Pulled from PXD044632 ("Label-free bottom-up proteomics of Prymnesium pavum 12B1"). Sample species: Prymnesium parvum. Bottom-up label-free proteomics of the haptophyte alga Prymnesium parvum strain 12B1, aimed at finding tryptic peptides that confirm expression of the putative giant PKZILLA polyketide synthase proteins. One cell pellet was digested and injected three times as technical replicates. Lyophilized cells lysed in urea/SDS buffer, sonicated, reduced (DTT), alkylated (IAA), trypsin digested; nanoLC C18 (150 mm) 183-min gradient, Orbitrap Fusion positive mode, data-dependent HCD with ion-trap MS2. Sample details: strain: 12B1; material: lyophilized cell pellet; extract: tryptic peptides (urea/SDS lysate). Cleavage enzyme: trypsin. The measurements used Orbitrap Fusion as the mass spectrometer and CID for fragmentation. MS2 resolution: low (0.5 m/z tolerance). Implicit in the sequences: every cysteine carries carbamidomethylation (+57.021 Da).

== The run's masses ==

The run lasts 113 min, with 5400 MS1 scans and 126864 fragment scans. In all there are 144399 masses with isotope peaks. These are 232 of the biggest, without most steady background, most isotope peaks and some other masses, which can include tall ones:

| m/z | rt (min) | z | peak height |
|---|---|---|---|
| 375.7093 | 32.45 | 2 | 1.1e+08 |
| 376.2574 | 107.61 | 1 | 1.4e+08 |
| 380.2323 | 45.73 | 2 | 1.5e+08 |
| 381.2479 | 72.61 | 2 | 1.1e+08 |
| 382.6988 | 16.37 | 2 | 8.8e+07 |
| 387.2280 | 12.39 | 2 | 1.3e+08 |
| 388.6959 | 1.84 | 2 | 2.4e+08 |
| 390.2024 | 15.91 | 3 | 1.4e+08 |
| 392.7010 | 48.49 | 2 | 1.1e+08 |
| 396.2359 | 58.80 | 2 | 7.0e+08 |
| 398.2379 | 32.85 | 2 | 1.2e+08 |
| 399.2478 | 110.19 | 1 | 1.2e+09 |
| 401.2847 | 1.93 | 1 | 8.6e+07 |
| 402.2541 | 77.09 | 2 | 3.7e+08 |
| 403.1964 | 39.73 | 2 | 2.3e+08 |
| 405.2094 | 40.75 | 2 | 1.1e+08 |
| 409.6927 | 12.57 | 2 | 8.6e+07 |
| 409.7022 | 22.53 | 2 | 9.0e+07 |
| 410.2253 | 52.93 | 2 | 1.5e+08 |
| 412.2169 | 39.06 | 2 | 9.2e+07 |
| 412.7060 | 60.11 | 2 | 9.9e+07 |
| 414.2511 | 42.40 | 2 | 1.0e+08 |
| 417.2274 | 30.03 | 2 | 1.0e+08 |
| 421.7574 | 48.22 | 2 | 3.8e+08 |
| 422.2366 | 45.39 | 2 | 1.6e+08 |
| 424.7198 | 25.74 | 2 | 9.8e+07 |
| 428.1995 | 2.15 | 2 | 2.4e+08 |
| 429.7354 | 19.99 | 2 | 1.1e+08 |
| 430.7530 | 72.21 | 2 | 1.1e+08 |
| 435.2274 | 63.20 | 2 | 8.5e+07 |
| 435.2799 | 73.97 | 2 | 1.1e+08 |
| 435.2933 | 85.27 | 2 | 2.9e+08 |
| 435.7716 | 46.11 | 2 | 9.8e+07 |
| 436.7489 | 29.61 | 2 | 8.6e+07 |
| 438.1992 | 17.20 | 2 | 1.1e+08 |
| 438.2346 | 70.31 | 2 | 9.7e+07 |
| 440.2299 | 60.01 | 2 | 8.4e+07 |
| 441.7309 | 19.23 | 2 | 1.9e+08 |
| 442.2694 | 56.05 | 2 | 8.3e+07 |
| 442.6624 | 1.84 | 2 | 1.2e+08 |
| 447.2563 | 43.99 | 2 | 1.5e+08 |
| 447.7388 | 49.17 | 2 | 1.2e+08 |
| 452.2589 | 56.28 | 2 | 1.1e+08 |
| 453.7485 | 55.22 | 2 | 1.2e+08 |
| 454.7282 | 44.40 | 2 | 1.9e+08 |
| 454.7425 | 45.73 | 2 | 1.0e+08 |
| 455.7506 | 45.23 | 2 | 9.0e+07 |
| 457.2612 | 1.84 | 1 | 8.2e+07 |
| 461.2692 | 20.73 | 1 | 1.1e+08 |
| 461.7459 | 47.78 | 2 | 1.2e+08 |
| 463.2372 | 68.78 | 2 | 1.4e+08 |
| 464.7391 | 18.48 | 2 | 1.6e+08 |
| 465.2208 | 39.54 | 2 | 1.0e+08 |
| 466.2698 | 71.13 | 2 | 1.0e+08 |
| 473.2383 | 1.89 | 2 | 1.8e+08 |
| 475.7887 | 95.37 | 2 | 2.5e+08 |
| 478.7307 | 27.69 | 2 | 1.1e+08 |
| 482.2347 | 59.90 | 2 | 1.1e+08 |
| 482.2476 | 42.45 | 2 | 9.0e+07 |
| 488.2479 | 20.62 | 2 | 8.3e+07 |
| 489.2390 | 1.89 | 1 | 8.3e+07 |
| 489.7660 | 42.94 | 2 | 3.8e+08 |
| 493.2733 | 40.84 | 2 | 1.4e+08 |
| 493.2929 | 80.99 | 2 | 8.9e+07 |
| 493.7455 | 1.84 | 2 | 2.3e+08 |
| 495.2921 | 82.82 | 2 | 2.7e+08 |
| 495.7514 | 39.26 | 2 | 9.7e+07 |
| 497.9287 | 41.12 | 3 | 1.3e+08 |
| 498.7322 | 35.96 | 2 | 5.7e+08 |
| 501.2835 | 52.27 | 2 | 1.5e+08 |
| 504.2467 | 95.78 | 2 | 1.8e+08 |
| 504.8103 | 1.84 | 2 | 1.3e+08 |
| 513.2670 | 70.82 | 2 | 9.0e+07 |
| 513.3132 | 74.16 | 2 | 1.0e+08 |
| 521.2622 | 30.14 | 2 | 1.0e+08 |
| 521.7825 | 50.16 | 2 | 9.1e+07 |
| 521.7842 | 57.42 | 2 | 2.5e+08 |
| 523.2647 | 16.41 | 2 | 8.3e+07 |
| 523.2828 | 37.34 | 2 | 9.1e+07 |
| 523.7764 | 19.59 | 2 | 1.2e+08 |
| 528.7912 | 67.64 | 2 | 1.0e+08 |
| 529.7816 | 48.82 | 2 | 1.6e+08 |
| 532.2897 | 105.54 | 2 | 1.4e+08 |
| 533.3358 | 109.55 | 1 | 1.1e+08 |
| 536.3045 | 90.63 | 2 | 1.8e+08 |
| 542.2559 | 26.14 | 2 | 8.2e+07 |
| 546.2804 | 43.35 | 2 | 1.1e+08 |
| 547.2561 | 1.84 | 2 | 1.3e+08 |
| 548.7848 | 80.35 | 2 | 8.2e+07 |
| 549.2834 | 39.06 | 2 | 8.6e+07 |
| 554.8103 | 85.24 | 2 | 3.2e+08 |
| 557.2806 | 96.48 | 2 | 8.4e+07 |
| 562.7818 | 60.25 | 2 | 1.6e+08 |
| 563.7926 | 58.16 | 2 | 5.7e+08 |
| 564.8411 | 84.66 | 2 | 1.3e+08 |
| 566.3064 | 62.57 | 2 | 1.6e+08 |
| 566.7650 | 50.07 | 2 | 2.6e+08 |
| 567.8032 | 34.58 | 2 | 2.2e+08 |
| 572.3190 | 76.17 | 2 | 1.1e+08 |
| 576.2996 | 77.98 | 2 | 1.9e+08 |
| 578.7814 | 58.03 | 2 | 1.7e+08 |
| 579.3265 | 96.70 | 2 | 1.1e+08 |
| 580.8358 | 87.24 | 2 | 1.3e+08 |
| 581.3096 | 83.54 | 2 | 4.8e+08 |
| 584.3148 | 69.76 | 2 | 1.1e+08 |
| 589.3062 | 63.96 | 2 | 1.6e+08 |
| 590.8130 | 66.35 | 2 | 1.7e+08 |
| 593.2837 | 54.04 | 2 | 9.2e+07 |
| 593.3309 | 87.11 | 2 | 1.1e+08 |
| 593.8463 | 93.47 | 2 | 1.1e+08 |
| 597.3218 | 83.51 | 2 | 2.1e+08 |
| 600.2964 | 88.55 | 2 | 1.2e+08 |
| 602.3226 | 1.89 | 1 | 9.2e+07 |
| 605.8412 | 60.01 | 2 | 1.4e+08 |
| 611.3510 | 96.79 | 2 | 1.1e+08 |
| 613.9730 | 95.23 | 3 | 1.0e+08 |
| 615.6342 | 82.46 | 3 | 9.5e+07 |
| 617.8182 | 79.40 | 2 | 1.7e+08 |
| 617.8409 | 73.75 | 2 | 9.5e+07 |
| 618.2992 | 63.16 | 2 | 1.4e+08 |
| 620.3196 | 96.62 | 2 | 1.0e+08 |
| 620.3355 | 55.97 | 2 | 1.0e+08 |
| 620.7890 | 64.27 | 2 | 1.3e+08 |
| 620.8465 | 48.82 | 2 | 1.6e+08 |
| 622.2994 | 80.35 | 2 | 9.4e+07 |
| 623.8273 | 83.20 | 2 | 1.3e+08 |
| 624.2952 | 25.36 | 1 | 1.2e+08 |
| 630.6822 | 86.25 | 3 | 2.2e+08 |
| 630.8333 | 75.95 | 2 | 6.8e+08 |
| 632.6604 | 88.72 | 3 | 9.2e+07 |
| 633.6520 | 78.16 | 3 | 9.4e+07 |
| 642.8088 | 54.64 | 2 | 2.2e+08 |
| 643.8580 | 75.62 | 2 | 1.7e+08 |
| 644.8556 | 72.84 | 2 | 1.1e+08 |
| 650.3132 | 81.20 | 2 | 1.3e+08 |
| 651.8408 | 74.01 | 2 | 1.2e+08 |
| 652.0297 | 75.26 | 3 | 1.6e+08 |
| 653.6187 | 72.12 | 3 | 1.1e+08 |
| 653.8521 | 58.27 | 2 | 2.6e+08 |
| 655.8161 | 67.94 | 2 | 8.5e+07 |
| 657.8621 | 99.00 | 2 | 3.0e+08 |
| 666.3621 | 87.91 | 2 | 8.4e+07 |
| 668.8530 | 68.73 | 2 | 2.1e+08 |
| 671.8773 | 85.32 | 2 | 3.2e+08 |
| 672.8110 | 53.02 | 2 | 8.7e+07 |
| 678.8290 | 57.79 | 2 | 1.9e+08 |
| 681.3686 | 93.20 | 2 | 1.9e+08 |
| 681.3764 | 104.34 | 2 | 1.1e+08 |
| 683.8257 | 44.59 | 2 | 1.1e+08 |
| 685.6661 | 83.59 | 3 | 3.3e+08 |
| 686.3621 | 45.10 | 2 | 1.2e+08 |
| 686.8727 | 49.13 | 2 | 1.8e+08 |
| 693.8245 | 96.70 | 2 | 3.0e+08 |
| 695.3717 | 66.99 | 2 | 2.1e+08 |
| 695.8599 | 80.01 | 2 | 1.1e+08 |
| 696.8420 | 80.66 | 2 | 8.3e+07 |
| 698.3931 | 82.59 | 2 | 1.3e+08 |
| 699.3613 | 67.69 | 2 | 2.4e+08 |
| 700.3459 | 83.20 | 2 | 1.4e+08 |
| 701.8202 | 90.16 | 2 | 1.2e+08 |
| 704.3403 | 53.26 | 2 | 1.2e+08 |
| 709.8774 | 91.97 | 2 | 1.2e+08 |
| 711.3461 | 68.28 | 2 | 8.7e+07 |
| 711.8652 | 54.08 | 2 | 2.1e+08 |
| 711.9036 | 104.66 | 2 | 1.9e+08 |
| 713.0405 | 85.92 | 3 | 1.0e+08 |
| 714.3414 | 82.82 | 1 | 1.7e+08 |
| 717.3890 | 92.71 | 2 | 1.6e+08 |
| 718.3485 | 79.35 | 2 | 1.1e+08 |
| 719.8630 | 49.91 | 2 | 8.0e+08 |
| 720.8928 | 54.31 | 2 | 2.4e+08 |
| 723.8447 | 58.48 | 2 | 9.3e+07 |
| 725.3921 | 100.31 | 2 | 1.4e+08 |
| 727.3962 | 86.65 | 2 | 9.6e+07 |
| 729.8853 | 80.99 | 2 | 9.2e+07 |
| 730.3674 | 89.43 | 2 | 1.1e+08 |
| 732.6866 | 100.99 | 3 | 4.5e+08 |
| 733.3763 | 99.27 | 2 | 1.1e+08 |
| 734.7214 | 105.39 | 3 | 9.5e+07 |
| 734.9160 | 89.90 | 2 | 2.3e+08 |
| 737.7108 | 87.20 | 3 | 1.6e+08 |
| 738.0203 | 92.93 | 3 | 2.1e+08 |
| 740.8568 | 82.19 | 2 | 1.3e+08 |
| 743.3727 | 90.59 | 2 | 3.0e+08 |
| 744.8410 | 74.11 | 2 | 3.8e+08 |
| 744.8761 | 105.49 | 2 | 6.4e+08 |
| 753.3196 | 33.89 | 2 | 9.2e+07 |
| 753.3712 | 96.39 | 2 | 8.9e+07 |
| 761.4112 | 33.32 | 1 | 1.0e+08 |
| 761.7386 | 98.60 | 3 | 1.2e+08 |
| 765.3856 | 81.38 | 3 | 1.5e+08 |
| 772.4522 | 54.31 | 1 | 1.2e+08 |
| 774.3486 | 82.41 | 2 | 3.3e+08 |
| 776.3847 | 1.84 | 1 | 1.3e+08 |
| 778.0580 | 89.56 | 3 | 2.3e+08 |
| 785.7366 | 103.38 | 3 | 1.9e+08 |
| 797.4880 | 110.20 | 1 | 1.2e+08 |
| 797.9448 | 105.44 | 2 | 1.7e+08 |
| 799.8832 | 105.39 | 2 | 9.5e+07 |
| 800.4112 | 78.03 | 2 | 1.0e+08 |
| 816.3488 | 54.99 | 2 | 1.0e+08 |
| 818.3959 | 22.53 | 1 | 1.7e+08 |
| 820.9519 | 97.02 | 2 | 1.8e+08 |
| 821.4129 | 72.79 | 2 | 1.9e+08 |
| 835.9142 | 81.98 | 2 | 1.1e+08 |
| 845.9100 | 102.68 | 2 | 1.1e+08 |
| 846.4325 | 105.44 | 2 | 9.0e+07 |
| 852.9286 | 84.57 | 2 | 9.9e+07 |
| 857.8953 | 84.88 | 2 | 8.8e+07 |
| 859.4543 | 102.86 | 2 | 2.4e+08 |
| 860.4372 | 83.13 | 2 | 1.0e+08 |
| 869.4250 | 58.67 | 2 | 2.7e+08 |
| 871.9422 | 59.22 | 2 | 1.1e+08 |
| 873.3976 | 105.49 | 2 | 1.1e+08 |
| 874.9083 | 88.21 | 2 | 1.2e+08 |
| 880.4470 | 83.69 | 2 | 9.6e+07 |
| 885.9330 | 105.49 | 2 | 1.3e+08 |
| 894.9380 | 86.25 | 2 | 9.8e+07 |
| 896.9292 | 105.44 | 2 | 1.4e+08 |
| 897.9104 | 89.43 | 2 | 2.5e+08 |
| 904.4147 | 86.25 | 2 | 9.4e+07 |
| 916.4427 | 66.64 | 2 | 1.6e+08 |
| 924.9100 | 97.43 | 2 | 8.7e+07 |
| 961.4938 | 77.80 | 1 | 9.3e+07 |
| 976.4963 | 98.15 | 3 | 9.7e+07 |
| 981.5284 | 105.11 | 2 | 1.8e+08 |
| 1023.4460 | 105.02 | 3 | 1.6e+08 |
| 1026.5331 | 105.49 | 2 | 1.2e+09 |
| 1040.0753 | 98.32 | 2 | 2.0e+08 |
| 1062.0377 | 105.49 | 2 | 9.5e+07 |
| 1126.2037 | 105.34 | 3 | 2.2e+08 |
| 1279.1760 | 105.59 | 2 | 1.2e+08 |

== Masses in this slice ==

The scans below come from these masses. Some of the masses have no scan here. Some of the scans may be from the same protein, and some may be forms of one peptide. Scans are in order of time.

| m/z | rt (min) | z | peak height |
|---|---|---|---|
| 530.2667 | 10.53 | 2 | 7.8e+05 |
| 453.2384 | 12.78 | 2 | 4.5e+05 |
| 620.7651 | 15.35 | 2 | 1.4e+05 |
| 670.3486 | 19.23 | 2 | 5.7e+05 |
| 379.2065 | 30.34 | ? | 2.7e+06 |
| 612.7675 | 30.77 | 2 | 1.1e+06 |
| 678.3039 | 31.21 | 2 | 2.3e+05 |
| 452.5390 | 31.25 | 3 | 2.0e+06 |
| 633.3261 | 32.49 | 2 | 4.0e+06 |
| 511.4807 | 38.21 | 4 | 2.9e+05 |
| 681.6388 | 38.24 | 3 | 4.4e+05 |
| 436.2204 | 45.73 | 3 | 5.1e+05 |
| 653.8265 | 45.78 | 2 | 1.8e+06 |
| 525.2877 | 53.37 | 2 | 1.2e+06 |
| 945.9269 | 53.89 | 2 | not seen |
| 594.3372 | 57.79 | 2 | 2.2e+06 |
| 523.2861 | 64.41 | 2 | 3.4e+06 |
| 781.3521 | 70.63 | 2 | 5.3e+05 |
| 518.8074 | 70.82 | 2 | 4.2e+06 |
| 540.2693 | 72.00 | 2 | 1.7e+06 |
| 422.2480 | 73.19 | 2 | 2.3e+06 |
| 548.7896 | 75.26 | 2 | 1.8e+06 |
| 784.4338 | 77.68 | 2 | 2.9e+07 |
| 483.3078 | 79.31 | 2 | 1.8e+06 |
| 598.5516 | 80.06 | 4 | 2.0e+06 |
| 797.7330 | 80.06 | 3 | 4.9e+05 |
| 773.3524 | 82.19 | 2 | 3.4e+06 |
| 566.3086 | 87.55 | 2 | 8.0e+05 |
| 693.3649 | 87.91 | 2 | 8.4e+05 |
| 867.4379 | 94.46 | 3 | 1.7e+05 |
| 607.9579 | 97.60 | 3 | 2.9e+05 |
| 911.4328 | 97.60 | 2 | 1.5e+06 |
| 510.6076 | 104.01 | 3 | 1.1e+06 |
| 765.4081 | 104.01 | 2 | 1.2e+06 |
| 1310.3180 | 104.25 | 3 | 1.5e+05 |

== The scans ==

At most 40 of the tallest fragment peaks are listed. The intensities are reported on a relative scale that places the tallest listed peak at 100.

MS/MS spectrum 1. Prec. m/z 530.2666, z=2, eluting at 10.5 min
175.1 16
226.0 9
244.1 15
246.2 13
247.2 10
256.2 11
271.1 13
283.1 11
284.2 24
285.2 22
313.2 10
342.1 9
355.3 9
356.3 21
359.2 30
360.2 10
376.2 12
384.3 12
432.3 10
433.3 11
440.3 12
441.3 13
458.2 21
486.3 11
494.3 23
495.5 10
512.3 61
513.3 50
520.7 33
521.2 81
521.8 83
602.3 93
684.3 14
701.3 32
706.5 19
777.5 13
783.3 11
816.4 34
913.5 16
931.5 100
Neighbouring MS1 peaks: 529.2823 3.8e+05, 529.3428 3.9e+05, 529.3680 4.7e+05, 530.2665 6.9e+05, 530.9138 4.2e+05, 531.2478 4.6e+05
Best hit: KDDVPEASAK
Posterior probability: 99%
Protein: Uncharacterized protein (AB1Y20_003363, A0AB34JEC5)
Peak labels:
931.5  y_9
602.3  y_6
521.2  precursor-H2O(2+)
816.4  y_8
701.3  y_7
359.2  b_3
458.2  b_4
913.5  b_9
244.1  b_2
684.3  b_6
441.3  b_4-NH3
440.3  b_4-H2O
376.2  y_4
360.2  b_3+i
226.0  b_2-H2O
342.1  b_3-NH3

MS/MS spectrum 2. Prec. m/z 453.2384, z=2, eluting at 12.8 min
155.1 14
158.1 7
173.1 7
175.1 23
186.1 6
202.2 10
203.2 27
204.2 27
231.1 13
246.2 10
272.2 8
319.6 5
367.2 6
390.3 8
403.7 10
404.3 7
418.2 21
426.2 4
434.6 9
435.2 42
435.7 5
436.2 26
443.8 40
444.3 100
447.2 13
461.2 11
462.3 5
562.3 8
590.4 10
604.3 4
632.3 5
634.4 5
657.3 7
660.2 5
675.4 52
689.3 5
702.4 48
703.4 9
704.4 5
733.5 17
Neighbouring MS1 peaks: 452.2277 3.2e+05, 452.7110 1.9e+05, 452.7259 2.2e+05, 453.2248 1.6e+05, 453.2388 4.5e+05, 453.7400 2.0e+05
Best hit: VMLDKDGK
Posterior probability: 98%
Protein: Uncharacterized protein (AB1Y20_001583, A0AB34KC29)
Peak labels:
444.3  precursor-H2O(2+)
675.4  y_6
702.4  b_6
203.2  a_2
204.2  y_2
447.2  y_4
231.1  b_2
403.7  y_7(2+)
703.4  b_6+i
562.3  y_5
657.3  y_6-H2O
186.1  y_2-H2O

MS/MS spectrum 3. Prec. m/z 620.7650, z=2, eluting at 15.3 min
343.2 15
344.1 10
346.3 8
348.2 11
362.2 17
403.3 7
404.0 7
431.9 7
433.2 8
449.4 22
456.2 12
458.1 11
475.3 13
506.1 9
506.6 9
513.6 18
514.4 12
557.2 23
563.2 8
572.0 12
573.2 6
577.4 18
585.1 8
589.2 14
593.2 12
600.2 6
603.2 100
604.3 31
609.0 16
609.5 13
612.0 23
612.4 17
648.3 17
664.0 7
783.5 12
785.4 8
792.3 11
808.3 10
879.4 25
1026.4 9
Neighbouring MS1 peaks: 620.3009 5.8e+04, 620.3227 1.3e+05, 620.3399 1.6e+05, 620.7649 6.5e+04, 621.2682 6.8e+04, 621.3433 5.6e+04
Best hit: DVM[Oxidation]ACAQTGSGK
Posterior probability: 99%
Protein: RNA helicase (AB1Y20_016696, A0AB34IAX0)
Peak labels:
879.4  y_9
612.0  precursor-H2O(2+)
449.4  y_5
577.4  y_6
362.2  b_3
648.3  y_7
593.2  b_5
792.3  b_7
348.2  y_4
808.3  y_8
1026.4  y_10
433.2  b_4
563.2  y_11(2+)

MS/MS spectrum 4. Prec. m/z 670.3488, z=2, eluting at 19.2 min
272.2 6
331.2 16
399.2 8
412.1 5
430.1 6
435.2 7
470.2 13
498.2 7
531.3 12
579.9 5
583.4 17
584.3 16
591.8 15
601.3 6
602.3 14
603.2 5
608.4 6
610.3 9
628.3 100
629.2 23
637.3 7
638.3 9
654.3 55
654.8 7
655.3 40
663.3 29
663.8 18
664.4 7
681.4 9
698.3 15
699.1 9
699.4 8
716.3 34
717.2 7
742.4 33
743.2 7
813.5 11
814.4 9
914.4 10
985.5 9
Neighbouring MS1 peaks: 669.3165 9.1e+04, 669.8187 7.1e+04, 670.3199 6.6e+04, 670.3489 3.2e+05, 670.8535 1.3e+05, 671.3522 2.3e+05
Best hit: no peptide assigned

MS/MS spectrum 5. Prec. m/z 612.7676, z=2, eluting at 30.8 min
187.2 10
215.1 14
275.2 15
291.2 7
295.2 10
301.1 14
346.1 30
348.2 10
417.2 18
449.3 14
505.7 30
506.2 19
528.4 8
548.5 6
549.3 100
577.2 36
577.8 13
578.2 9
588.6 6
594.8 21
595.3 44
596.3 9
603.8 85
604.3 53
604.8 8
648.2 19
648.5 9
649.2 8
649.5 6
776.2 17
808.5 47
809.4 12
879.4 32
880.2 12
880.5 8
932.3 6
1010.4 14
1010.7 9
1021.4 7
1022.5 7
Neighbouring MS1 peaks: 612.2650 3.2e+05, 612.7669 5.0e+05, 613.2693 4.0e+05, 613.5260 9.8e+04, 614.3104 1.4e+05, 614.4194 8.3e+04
Relative to scan 3, the neutral mass is about 15.99 Da lighter. Shared peaks include scan 3's y_4, y_5, y_8 and y_9. Shifted by that mass: that scan's b_3 to 346.1, b_4 to 417.2, b_7 to 776.2, y_10 to 1010.4.
Best hit: DVMACAQTGSGK
Posterior probability: 99%
Protein: RNA helicase (AB1Y20_016696, A0AB34IAX0)
Peak labels:
549.3  a_5
603.8  precursor-H2O(2+)
808.5  y_8
577.2  b_5 or y_6
879.4  y_9
346.1  b_3
505.7  y_10(2+)
648.2  b_6
417.2  b_4
776.2  b_7
215.1  b_2
1010.4  y_10
449.3  y_5
880.2  y_9+i
809.4  y_8+i
348.2  y_4
187.2  a_2 or y_2-NH3
291.2  y_3
1021.4  b_10

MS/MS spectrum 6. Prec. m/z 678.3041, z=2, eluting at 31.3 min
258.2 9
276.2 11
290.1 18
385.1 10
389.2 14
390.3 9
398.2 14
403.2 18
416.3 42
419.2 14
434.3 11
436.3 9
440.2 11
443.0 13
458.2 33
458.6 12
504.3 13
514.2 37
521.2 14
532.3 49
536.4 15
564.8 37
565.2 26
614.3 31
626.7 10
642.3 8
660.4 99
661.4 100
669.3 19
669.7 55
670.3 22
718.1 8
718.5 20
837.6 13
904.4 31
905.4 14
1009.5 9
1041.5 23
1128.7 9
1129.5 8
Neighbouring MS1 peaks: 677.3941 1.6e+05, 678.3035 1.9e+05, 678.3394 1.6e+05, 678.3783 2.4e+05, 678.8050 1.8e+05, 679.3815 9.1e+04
Best hit: NLSHWNEQGDR
Posterior probability: 99%
Protein: Uncharacterized protein (AB1Y20_001583, A0AB34KC29)
Peak labels:
669.7  precursor-H2O(2+)
564.8  y_9(2+)
458.2  y_4-NH3
904.4  y_7
1041.5  y_8
718.5  y_6
290.1  y_2
521.2  y_8(2+)
905.4  y_7+i
434.3  b_4-H2O
1128.7  y_9
1009.5  b_8
1129.5  y_9+i

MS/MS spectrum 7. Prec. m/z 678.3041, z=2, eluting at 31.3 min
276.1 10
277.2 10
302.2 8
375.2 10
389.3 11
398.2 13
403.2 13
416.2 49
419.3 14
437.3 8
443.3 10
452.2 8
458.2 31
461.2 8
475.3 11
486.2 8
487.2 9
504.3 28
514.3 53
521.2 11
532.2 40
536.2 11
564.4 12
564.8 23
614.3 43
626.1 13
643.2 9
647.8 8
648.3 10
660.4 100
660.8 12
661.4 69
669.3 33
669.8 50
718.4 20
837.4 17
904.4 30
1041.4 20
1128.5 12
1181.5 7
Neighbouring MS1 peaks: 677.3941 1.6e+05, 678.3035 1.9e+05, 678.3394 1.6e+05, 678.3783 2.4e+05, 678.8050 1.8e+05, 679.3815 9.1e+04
The same precursor as scan 6 and at about the same time. The peaks in common include scan 6's y_6, y_7, y_8, y_8(2+), y_9 and y_9(2+).
Best hit: NLSHWNEQGDR
Posterior probability: 99%
Protein: Uncharacterized protein (AB1Y20_001583, A0AB34KC29)
Peak labels:
669.8  precursor-H2O(2+)
458.2  y_4-NH3
904.4  y_7
564.8  y_9(2+)
1041.4  y_8
718.4  y_6
1128.5  y_9
521.2  y_8(2+)
475.3  y_4
452.2  b_4
1181.5  b_10

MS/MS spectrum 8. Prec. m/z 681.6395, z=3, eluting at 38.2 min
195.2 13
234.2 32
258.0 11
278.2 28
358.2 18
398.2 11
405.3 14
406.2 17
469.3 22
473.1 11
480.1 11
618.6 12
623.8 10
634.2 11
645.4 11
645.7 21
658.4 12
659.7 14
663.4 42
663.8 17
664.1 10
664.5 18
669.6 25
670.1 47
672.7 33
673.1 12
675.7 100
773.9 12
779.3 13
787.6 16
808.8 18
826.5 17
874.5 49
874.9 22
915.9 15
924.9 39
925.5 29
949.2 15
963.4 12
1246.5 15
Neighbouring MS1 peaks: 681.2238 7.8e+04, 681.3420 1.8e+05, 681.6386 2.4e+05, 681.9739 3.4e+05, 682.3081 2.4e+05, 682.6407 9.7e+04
Best hit: GHTMANGQPADHTGYFPNK
Posterior probability: 99%
Protein: Uncharacterized protein (AB1Y20_001583, A0AB34KC29)
Peak labels:
675.7  precursor-H2O(3+)
874.5  y_16(2+)
924.9  y_17(2+)
278.2  b_3-H2O
358.2  y_3
808.8  y_15(2+)
826.5  y_7
1246.5  y_11
915.9  y_17-H2O(2+)
949.2  b_18(2+)
659.7  b_13(2+)
779.3  b_8-H2O
195.2  b_2
963.4  y_8
480.1  b_5-H2O
623.8  y_11(2+)

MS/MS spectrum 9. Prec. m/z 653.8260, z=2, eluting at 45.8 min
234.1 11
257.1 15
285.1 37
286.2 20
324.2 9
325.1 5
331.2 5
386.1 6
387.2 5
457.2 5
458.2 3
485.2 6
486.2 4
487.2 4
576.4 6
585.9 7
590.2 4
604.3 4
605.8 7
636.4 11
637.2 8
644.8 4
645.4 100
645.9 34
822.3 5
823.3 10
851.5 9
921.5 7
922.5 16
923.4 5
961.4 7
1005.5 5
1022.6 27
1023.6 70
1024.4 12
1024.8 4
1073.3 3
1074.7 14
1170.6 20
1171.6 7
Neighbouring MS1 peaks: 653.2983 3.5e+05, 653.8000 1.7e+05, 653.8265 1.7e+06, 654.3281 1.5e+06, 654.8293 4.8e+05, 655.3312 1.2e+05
Best hit: HFTAFNNGAISK
Posterior probability: 90%
Protein: Uncharacterized protein (AB1Y20_001583, A0AB34KC29)
Peak labels:
285.1  b_2
1022.6  y_10
257.1  a_2
234.1  y_2
921.5  y_9
386.1  b_3
1005.5  y_10-NH3
604.3  b_5
644.8  precursor-H2O(2+)

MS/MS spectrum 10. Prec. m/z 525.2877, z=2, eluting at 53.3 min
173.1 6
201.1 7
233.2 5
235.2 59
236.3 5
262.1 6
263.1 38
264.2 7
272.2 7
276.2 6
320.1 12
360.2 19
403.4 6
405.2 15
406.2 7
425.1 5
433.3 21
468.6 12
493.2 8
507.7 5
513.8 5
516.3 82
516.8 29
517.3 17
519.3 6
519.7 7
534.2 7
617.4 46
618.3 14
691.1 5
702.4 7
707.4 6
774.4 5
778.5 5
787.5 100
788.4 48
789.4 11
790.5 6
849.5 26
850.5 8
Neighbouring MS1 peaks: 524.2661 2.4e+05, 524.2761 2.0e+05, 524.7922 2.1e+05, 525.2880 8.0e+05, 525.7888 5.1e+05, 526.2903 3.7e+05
Best hit: YVGLTGVGQR
Posterior probability: 99%
Protein: NADP-dependent oxidoreductase domain-containing protein (AB1Y20_006314, A0AB34J1X5)
Peak labels:
787.5  y_8
235.2  a_2
788.4  y_8+i
617.4  y_6
263.1  b_2
433.3  b_4
360.2  y_3
405.2  a_4
618.3  y_6+i
320.1  b_3
534.2  b_5

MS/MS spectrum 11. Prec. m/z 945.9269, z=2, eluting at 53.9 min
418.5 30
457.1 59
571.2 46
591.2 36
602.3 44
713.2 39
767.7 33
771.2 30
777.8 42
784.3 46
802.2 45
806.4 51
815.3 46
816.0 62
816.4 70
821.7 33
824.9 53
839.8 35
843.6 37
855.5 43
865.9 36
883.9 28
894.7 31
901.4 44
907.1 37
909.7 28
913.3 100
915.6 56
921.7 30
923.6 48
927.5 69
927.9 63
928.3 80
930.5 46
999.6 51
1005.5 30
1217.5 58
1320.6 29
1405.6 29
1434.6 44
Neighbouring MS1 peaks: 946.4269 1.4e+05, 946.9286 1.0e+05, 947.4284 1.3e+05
Best hit: AAAGASGGMGGGMSSGINPNAR
Posterior probability: 90%
Protein: Uncharacterized protein (AB1Y20_014594, A0AB34IBV4)
Peak labels:
457.1  y_4
1217.5  y_13
571.2  y_5
1434.6  b_18
713.2  b_10-H2O
839.8  y_19(2+)
771.2  b_11-NH3
1405.6  y_15
1320.6  b_17

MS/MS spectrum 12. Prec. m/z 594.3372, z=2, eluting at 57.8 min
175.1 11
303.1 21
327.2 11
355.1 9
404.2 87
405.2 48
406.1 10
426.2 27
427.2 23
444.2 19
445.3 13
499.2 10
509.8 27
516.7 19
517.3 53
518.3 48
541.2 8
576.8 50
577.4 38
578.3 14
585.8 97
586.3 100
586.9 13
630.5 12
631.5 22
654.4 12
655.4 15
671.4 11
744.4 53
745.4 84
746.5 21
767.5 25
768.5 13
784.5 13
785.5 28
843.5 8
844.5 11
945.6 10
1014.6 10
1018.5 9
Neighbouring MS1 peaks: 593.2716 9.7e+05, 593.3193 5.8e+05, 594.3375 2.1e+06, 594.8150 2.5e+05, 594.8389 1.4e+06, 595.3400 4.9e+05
Best hit: VGSTVNLITQR
Posterior probability: 99%
Protein: RNA helicase (AB1Y20_016696, A0AB34IAX0)
Peak labels:
586.3  precursor-NH3(2+)
585.8  precursor-H2O(2+)
404.2  y_3
744.4  y_6
517.3  y_4
426.2  b_5-H2O
767.5  b_8-NH3
303.1  y_2
444.2  b_5
784.5  b_8
768.5  b_8-NH3+i
654.4  b_7-NH3
630.5  y_5
175.1  y_1
327.2  b_4-H2O
671.4  b_7
499.2  y_4-H2O
843.5  y_7
541.2  b_6-NH3

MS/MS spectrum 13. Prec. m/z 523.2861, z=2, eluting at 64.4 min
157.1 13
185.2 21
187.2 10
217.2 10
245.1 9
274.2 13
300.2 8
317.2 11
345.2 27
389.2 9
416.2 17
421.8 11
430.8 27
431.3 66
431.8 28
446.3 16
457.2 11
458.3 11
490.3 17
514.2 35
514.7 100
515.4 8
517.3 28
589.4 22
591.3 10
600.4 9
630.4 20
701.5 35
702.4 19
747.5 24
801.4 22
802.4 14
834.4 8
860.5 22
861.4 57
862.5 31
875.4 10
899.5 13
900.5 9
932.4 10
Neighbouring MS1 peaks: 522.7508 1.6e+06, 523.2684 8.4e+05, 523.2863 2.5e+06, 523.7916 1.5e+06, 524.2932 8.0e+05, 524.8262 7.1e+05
Best hit: AICAIAEGLK
Posterior probability: 99%
Protein: Uncharacterized protein (AB1Y20_001583, A0AB34KC29)
Peak labels:
514.7  precursor-H2O(2+)
431.3  y_8(2+)
861.4  y_8
701.5  y_7
862.5  y_8+i
517.3  y_5
345.2  b_3
185.2  b_2
630.4  y_6
702.4  y_7+i
416.2  b_4
446.3  y_4
899.5  b_9
157.1  a_2
317.2  y_3 or a_3
900.5  b_9+i
600.4  b_6
300.2  y_3-NH3

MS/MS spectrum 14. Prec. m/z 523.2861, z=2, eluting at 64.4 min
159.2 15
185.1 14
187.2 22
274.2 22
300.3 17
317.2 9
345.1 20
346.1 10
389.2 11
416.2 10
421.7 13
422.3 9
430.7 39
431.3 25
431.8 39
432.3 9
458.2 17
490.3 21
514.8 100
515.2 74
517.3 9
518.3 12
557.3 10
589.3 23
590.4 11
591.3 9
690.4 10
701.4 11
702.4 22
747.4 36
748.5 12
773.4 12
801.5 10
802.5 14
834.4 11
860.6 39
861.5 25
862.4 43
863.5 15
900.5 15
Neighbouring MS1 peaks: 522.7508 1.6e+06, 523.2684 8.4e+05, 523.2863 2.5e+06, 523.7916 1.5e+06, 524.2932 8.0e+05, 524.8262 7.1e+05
The same precursor as scan 13 and at about the same time. The peaks in common include scan 13's b_2, b_3, b_4, y_5, y_7 and y_8(2+).
Best hit: AICAIAEGLK
Posterior probability: 95%
Protein: Uncharacterized protein (AB1Y20_001583, A0AB34KC29)
Peak labels:
514.8  precursor-H2O(2+)
515.2  precursor-NH3(2+)
431.3  y_8(2+)
345.1  b_3
300.3  y_3-NH3
185.1  b_2
701.4  y_7
416.2  b_4
517.3  y_5
317.2  y_3 or a_3

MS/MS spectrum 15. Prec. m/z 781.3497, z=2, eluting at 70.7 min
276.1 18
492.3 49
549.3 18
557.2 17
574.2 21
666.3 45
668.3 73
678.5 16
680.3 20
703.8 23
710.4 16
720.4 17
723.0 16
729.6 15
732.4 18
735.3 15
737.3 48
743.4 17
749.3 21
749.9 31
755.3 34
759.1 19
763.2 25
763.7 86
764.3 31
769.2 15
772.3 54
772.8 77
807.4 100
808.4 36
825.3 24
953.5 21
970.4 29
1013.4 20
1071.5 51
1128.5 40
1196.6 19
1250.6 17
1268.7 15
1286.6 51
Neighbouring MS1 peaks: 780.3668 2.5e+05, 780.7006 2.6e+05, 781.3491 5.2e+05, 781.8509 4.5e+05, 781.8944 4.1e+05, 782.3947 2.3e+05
Best hit: FQGTGTYPEWTM[Oxidation]K
Posterior probability: 85%
Lower-ranked matches: FQGTGTYPEW[Oxidation]TMK (confidence 10%)
Localization is not certain.
Protein: Uncharacterized protein (AB1Y20_001583, A0AB34KC29)
Peak labels (first sequence):
807.4  y_6
772.8  precursor-H2O(2+)
1286.6  y_11
1071.5  y_8
737.3  b_7-H2O
1128.5  y_9
808.4  y_6+i
755.3  b_7
970.4  y_7
953.5  a_9 or y_7-NH3
574.2  b_6-H2O
276.1  b_2
1250.6  b_11-H2O
710.4  y_5

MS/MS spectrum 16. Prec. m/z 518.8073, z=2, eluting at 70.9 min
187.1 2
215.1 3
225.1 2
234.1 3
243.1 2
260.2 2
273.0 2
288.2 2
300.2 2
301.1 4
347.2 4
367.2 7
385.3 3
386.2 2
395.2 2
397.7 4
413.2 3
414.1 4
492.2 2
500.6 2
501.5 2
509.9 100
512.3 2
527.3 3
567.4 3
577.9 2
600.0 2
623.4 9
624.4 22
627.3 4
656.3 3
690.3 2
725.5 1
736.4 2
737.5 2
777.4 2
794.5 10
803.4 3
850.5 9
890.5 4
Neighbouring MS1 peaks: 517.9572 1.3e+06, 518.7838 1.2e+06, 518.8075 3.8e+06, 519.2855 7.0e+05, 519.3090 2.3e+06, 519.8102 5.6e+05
Best hit: ELGIGGLHIK
Posterior probability: 99%
Protein: 40S ribosomal protein S14 (AB1Y20_021180, A0AB34JHK8)
Peak labels:
509.9  precursor-H2O(2+)
624.4  y_6
794.5  y_8
623.4  b_7-NH3
215.1  a_2
527.3  b_6
413.2  b_4
567.4  y_5
385.3  a_4
243.1  b_2
225.1  b_2-H2O
300.2  b_3
260.2  y_2
395.2  b_4-H2O

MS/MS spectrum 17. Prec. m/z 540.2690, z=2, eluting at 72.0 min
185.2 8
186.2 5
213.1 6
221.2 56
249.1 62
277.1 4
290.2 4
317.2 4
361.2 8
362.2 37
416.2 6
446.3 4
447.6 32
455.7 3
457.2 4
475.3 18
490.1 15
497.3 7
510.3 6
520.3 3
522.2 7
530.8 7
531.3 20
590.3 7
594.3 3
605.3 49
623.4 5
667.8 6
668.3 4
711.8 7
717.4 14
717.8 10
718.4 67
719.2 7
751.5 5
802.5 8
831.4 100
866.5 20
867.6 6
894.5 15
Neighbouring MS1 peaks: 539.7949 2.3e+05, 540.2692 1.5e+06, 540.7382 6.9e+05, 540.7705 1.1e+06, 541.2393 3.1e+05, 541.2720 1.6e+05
Best hit: TFILDEADR
Posterior probability: 99%
Protein: RNA helicase (AB1Y20_016696, A0AB34IAX0)
Peak labels:
831.4  y_7
718.4  y_6
249.1  b_2
221.2  a_2
605.3  y_5
362.2  b_3
531.3  precursor-H2O(2+)
475.3  b_4
490.1  y_4 or y_8(2+)
361.2  y_3
590.3  b_5
416.2  y_7(2+)
457.2  b_4-H2O
290.2  y_2

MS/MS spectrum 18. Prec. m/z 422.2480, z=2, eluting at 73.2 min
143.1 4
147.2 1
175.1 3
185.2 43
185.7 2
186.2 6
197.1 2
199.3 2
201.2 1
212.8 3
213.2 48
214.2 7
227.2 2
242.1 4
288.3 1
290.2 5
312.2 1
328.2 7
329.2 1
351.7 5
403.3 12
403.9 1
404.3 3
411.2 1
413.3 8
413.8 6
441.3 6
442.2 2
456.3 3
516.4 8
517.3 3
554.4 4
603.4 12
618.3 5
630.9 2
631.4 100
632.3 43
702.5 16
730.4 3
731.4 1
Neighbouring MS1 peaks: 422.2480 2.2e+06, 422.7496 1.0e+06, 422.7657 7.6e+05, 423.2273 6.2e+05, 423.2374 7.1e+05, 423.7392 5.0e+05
Best hit: LVDLLDR
Posterior probability: 80%
Lower-ranked matches: VIDLLDR (confidence 5%)
Another sequence also explains some of the peaks.
Protein: RNA helicase (AB1Y20_016696, A0AB34IAX0), if the peptide is right
Peak labels (first sequence):
631.4  y_5
213.2  b_2
632.3  y_5+i
185.2  a_2
403.3  y_3
516.4  y_4
328.2  b_3
441.3  b_4
290.2  y_2
554.4  b_5
730.4  y_6
175.1  y_1
517.3  y_4+i
442.2  b_4+i
731.4  y_6+i

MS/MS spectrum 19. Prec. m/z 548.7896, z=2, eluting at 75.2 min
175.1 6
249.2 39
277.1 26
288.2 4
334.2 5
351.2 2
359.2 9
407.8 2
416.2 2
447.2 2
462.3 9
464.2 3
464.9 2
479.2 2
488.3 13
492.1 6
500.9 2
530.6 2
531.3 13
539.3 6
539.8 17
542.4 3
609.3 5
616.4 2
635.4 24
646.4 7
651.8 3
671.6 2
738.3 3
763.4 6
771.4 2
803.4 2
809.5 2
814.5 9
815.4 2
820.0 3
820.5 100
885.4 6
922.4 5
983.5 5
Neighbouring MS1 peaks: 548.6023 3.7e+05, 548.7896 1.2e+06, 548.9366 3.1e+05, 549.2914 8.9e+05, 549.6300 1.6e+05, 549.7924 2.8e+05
Best hit: LYGQFEALR
Posterior probability: 99%
Protein: Uncharacterized protein (AB1Y20_003363, A0AB34JEC5)
Peak labels:
820.5  y_7
249.2  a_2
277.1  b_2
635.4  y_5
539.8  precursor-H2O(2+)
488.3  y_4
359.2  y_3
462.3  b_4
763.4  y_6
175.1  y_1
922.4  b_8
334.2  b_3
983.5  y_8
609.3  b_5
288.2  y_2
738.3  b_6
803.4  y_7-NH3
809.5  b_7

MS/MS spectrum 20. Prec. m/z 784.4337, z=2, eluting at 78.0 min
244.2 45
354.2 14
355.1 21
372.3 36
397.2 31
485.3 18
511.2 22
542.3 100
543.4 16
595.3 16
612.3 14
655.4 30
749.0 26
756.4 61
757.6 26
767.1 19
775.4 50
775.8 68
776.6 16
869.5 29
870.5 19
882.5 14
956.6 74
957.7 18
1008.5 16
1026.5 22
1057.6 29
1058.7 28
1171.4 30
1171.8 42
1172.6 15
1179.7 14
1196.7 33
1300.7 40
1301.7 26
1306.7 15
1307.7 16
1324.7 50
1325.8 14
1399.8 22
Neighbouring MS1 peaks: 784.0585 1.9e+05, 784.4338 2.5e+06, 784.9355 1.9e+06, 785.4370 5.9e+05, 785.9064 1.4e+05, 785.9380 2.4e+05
Best hit: APVENTSLTLGLQPK
Posterior probability: 99%
Protein: 40S ribosomal protein S14 (AB1Y20_021180, A0AB34JHK8)
Peak labels:
542.3  y_5
956.6  y_9
775.8  precursor-H2O(2+)
756.4  y_7
1324.7  b_13
244.2  y_2
1171.8  y_11
1300.7  y_12
372.3  y_3
1196.7  b_12
397.2  b_4
655.4  y_6
1057.6  y_10
869.5  y_8
1301.7  y_12+i
749.0  y_14(2+)
757.6  y_7+i
1399.8  y_13
1026.5  b_10
511.2  b_5
355.1  y_3-NH3
870.5  y_8+i
485.3  y_4
957.7  y_9+i
1307.7  b_13-NH3
1008.5  b_10-H2O
543.4  y_5+i
595.3  b_6-NH3
1306.7  b_13-H2O
1172.6  y_11+i
1179.7  b_12-NH3
612.3  b_6
1325.8  b_13+i
354.2  y_3-H2O

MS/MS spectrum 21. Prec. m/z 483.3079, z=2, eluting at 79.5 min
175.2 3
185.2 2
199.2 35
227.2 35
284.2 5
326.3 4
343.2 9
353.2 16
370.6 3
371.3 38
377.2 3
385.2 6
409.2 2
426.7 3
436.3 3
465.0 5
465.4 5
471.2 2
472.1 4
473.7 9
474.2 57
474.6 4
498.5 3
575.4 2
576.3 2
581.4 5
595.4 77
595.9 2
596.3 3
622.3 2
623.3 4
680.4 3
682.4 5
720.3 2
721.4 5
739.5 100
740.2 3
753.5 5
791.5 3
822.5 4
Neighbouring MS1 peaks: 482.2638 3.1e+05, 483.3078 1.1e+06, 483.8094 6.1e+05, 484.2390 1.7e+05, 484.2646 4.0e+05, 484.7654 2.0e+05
Best hit: LLGSPLPIR
Posterior probability: 99%
Protein: RNA helicase (AB1Y20_016696, A0AB34IAX0)
Peak labels:
739.5  y_7
595.4  y_5
474.2  precursor-H2O(2+)
371.3  b_4
227.2  b_2
199.2  a_2
353.2  b_4-H2O
343.2  a_4
385.2  y_3
581.4  b_6
721.4  y_7-H2O
284.2  b_3
682.4  y_6
426.7  y_8(2+)
175.2  y_1
498.5  y_4
791.5  b_8

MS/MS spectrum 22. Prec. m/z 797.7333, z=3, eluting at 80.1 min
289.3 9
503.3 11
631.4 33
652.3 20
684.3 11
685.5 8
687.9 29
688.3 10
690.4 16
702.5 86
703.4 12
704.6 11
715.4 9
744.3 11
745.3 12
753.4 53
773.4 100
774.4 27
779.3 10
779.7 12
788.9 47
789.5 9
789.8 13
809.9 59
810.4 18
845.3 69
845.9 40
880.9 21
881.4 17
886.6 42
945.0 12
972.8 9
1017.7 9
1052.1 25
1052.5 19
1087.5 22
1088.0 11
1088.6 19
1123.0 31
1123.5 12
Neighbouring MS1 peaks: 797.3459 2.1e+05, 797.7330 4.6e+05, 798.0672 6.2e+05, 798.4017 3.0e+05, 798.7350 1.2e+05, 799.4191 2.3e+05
Best hit: VKADRDEASPYAAMLAAQDVAAK
Posterior probability: 98%
Protein: 40S ribosomal protein S14 (AB1Y20_021180, A0AB34JHK8)
Peak labels:
773.4  y_8
702.5  y_7
845.3  b_16(2+)
809.9  b_15(2+)
753.4  b_14(2+)
886.6  y_9
631.4  y_6
1123.0  b_22(2+)
687.9  b_13(2+)
774.4  y_8+i
1052.1  b_20(2+)
1087.5  b_21(2+)
880.9  b_17(2+)
652.3  b_12(2+)
945.0  b_18(2+)
703.4  y_7+i
684.3  y_7-H2O
503.3  y_5
789.5  y_16(2+)
1017.7  y_10
289.3  y_3

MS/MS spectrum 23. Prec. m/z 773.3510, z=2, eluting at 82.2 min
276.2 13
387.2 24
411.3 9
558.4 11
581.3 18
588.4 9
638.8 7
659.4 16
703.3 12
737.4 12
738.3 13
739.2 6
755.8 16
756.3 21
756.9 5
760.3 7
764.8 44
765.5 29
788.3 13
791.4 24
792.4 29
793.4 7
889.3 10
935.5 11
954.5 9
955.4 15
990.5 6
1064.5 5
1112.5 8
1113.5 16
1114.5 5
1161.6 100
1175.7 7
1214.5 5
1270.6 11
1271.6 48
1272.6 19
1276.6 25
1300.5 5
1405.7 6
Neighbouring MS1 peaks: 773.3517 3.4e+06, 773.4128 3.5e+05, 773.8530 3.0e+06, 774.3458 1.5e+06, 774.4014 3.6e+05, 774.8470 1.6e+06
Against scan 15, the neutral mass is about 16.00 Da lighter. Shared peaks include scan 15's b_2. Shifted by that mass: scan 15's y_6 to 791.4, y_7 to 954.5, y_9 to 1112.5, y_11 to 1270.6.
Best hit: FQGTGTYPEWTMK
Posterior probability: 90%
Protein: Uncharacterized protein (AB1Y20_001583, A0AB34KC29)
Peak labels:
764.8  precursor-H2O(2+)
791.4  y_6
387.2  y_6-H2O(2+)
738.3  b_7-NH3
276.2  b_2
737.4  b_7-H2O
1270.6  y_11
954.5  y_7
1112.5  y_9
739.2  b_7-NH3+i

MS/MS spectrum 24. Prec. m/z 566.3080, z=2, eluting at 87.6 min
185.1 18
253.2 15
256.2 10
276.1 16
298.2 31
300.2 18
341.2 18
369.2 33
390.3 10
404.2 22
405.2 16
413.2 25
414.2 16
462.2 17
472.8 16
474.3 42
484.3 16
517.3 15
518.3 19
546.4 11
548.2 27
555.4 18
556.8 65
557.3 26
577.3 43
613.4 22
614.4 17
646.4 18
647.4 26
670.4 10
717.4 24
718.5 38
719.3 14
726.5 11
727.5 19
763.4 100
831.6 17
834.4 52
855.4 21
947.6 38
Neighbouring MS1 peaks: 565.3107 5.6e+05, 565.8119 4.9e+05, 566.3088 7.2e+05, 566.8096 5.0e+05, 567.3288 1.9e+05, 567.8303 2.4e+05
Best hit: LALAWDSSIR
Posterior probability: 99%
Protein: Uncharacterized protein (AB1Y20_003363, A0AB34JEC5)
Peak labels:
763.4  y_6
834.4  y_7
577.3  y_5
474.3  y_8(2+)
947.6  y_8
369.2  b_4
298.2  b_3
557.3  precursor-H2O(2+)
555.4  b_5
341.2  a_4
185.1  b_2
462.2  y_4
670.4  b_6

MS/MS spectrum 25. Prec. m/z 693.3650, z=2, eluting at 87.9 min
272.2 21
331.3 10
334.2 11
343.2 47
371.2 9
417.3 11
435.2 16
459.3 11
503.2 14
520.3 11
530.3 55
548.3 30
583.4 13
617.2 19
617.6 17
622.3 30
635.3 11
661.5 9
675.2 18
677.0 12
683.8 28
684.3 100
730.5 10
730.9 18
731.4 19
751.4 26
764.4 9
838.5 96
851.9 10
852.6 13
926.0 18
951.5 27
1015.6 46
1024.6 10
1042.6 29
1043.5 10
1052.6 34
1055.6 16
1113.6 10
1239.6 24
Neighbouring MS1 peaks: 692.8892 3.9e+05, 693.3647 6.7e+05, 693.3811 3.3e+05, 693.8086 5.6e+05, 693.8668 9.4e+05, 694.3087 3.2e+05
Best hit: GYLTLSEYQALK
Posterior probability: 99%
Protein: Uncharacterized protein (AB1Y20_003363, A0AB34JEC5)
Peak labels:
684.3  precursor-H2O(2+)
838.5  y_7
530.3  b_5-H2O
1052.6  y_9
622.3  y_5
548.3  b_5
951.5  y_8
751.4  y_6
1239.6  b_11
435.2  b_4
1055.6  b_9
583.4  y_10(2+)
520.3  a_5
635.3  b_6
334.2  b_3
459.3  y_4
417.3  b_4-H2O
331.3  y_3
764.4  b_7

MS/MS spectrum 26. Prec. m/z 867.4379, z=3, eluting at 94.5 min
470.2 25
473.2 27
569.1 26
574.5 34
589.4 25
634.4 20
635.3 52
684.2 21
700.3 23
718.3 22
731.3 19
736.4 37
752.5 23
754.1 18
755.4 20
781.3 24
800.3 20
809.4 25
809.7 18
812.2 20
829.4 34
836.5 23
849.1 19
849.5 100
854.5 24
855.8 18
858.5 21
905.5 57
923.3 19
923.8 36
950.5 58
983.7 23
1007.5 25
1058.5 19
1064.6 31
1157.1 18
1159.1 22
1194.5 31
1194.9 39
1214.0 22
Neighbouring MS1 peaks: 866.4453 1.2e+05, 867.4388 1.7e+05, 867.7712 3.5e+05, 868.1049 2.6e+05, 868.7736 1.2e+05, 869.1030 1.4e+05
Best hit: VIAGEVWVENPNDKVNDFTGQLR
Posterior probability: 99%
Protein: Phospholipid-transporting ATPase (AB1Y20_008206, A0AB34IU81)
Peak labels:
950.5  y_8
1194.9  y_21(2+)
923.8  y_16(2+)
574.5  y_5
1064.6  b_19(2+)
473.2  y_4
809.4  y_14(2+)
470.2  b_5
854.5  b_8
983.7  b_9
836.5  y_7
752.5  y_13(2+)
1159.1  y_20(2+)
1214.0  b_22(2+)
755.4  b_7
1157.1  b_21(2+)

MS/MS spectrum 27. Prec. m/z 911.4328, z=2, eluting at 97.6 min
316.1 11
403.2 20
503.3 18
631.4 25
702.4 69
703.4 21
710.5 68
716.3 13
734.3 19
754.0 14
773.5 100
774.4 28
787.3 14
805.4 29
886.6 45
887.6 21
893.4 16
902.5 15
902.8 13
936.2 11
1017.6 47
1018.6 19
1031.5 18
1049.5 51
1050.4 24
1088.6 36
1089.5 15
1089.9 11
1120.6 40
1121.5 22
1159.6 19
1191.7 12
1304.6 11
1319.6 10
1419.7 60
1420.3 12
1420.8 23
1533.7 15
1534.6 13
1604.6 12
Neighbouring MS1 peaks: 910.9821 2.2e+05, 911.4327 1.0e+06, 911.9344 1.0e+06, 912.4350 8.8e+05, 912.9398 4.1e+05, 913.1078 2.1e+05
Against scan 22, this peptide measures about 569.33 Da lighter. Recurring here: that scan's y_5, y_6, y_7, y_8, y_9 and y_10.
Best hit: DEASPYAAMLAAQDVAAK
Posterior probability: 99%
Protein: 40S ribosomal protein S14 (AB1Y20_021180, A0AB34JHK8)
Peak labels:
773.5  y_8
702.4  y_7
710.5  y_14(2+)
1419.7  y_14
1049.5  b_10
1017.6  y_10
886.6  y_9
1120.6  b_11
1088.6  y_11
805.4  b_8
774.4  y_8+i
631.4  y_6
1050.4  b_10+i
1121.5  b_11+i
703.4  y_7+i
887.6  y_9+i
403.2  b_4
1018.6  y_10+i
734.3  b_7
1159.6  y_12
503.3  y_5
1031.5  b_10-H2O
902.5  precursor-H2O(2+)
1533.7  b_15
1089.5  y_11+i
787.3  b_8-H2O
754.0  y_15(2+)
1534.6  b_15+i
716.3  b_7-H2O
1191.7  b_12
316.1  b_3
1304.6  y_13-H2O
1319.6  b_13

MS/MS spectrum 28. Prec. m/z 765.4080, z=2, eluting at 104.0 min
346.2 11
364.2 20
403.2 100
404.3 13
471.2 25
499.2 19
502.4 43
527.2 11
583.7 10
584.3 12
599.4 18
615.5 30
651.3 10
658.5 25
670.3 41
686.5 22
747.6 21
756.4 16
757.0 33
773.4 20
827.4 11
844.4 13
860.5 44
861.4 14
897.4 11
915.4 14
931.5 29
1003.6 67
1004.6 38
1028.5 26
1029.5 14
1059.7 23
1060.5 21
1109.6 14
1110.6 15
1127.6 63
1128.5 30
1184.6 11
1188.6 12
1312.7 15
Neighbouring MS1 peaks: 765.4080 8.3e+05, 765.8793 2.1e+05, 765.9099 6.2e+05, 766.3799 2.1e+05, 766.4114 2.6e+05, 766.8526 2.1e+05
Best hit: DLLEQASSALVGQAK
Posterior probability: 99%
Protein: Uncharacterized protein (AB1Y20_003363, A0AB34JEC5)
Peak labels:
403.2  y_4
1127.6  b_11
860.5  y_9
502.4  y_5
670.3  b_6
615.5  y_6
1128.5  b_11+i
931.5  y_10
1028.5  b_10
471.2  b_4
1059.7  y_11
686.5  y_7
773.4  y_8
599.4  b_5
1312.7  b_13
1110.6  b_11-NH3
861.4  y_9+i
1029.5  b_10+i
915.4  b_9
1109.6  b_11-H2O
404.3  y_4+i
844.4  b_8
1188.6  y_12
897.4  b_9-H2O
827.4  b_8-NH3
1184.6  b_12
346.2  y_3
651.3  y_13(2+)

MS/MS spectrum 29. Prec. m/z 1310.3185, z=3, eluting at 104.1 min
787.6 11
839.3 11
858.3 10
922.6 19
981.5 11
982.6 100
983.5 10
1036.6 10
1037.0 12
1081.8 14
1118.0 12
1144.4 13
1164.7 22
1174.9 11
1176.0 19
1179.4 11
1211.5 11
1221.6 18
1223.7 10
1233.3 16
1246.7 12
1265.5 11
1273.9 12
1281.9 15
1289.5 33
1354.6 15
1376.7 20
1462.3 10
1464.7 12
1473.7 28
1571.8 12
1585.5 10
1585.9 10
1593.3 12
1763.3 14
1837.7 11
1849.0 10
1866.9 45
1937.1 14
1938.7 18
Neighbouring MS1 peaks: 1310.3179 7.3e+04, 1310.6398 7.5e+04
Best hit: LLTDQLSSLHLNM[Oxidation]LGEVNPNPEDAQTVPSGAQAAGAPR isolated at M+1
Posterior probability: 35%
Lower-ranked matches: LLTDQLSSLHLNMLGEVNP[Oxidation]NPEDAQTVPSGAQAAGAPR isolated at M+1 (confidence 10%); LLTDQLSSLHLNMLGEVNPNP[Oxidation]EDAQTVPSGAQAAGAPR isolated at M+1 (confidence 10%)
Localization is not certain.
Protein: RNA helicase (AB1Y20_016696, A0AB34IAX0), if the peptide is right
Peak labels (first sequence):
982.6  y_11
1473.7  b_27(2+)
1164.7  y_13-H2O
1221.6  b_11
1354.6  y_27(2+)
1081.8  y_12
1464.7  b_13-H2O or b_27-H2O(2+)
983.5  y_11+i
1223.7  y_25(2+)
1585.5  b_30-H2O(2+)

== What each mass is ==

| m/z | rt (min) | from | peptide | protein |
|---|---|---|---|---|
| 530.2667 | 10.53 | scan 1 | KDDVPEASAK | Uncharacterized protein (A0AB34JEC5) |
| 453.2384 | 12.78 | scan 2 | VMLDKDGK | Uncharacterized protein (A0AB34KC29) |
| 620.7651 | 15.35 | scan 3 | DVM[Oxidation]ACAQTGSGK | RNA helicase (A0AB34IAX0) |
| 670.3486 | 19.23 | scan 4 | not assigned | - |
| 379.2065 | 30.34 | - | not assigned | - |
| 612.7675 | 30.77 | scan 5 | DVMACAQTGSGK | RNA helicase (A0AB34IAX0) |
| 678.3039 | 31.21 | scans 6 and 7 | NLSHWNEQGDR | Uncharacterized protein (A0AB34KC29) |
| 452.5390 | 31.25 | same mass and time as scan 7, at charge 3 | NLSHWNEQGDR | Uncharacterized protein (A0AB34KC29) |
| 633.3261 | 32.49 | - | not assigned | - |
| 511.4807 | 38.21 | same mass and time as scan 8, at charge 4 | GHTMANGQPADHTGYFPNK | Uncharacterized protein (A0AB34KC29) |
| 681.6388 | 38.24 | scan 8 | GHTMANGQPADHTGYFPNK | Uncharacterized protein (A0AB34KC29) |
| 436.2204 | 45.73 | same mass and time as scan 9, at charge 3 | HFTAFNNGAISK | Uncharacterized protein (A0AB34KC29) |
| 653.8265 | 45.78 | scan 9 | HFTAFNNGAISK | Uncharacterized protein (A0AB34KC29) |
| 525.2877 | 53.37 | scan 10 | YVGLTGVGQR | NADP-dependent oxidoreductase domain-containing protein (A0AB34J1X5) |
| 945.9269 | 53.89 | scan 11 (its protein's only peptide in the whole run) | AAAGASGGMGGGMSSGINPNAR | Uncharacterized protein (A0AB34IBV4) (rests on one peptide) |
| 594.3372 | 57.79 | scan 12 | VGSTVNLITQR | RNA helicase (A0AB34IAX0) |
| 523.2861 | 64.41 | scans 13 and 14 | AICAIAEGLK | Uncharacterized protein (A0AB34KC29) |
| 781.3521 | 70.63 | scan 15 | FQGTGTYPEWTM[Oxidation]K (site uncertain) | Uncharacterized protein (A0AB34KC29) |
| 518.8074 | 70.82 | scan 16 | ELGIGGLHIK | 40S ribosomal protein S14 (A0AB34JHK8) |
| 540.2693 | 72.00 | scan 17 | TFILDEADR | RNA helicase (A0AB34IAX0) |
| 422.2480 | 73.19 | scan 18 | LVDLLDR (uncertain) | RNA helicase (A0AB34IAX0), if the peptide is right |
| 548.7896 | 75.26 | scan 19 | LYGQFEALR | Uncharacterized protein (A0AB34JEC5) |
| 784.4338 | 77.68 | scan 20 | APVENTSLTLGLQPK | 40S ribosomal protein S14 (A0AB34JHK8) |
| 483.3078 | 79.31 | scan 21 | LLGSPLPIR | RNA helicase (A0AB34IAX0) |
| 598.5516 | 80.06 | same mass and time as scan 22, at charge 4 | VKADRDEASPYAAMLAAQDVAAK | 40S ribosomal protein S14 (A0AB34JHK8) |
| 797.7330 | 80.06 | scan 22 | VKADRDEASPYAAMLAAQDVAAK | 40S ribosomal protein S14 (A0AB34JHK8) |
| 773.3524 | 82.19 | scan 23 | FQGTGTYPEWTMK | Uncharacterized protein (A0AB34KC29) |
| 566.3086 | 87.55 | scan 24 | LALAWDSSIR | Uncharacterized protein (A0AB34JEC5) |
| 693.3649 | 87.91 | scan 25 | GYLTLSEYQALK | Uncharacterized protein (A0AB34JEC5) |
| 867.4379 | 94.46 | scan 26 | VIAGEVWVENPNDKVNDFTGQLR | Phospholipid-transporting ATPase (A0AB34IU81) |
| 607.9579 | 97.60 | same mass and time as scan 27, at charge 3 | DEASPYAAMLAAQDVAAK | 40S ribosomal protein S14 (A0AB34JHK8) |
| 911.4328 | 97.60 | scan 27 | DEASPYAAMLAAQDVAAK | 40S ribosomal protein S14 (A0AB34JHK8) |
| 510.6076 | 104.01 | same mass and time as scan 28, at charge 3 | DLLEQASSALVGQAK | Uncharacterized protein (A0AB34JEC5) |
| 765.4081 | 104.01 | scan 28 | DLLEQASSALVGQAK | Uncharacterized protein (A0AB34JEC5) |
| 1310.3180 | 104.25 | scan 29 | LLTDQLSSLHLNM[Oxidation]LGEVNPNPEDAQTVPSGAQAAGAPR isolated at M+1 (only a guess) | RNA helicase (A0AB34IAX0), if the peptide is right |

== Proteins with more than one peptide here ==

- Scans 1, 19, 24, 25 and 28: 5 peptides of Uncharacterized protein (AB1Y20_003363, A0AB34JEC5). These scans cover residues 55-66, 75-83, 107-116, 118-132 and 158-167 of its 192 residues.
- Scans 2, 6, 7, 8, 9, 13, 14, 15 and 23: 6 peptides of Uncharacterized protein (AB1Y20_001583, A0AB34KC29). These scans cover residues 2-22, 30-48, 97-107, 136-145 and 207-218 of its 229 residues.
- Scans 3, 5, 12, 17 and 21: 4 peptides of RNA helicase (AB1Y20_016696, A0AB34IAX0). These scans cover residues 340-351, 363-371, 454-462 and 519-529 of its 767 residues. Scans 18 and 29 may belong here too.
- Scans 16, 20, 22 and 27: 4 peptides of 40S ribosomal protein S14 (AB1Y20_021180, A0AB34JHK8). These scans cover residues 8-22, 62-84 and 87-96 of its 151 residues.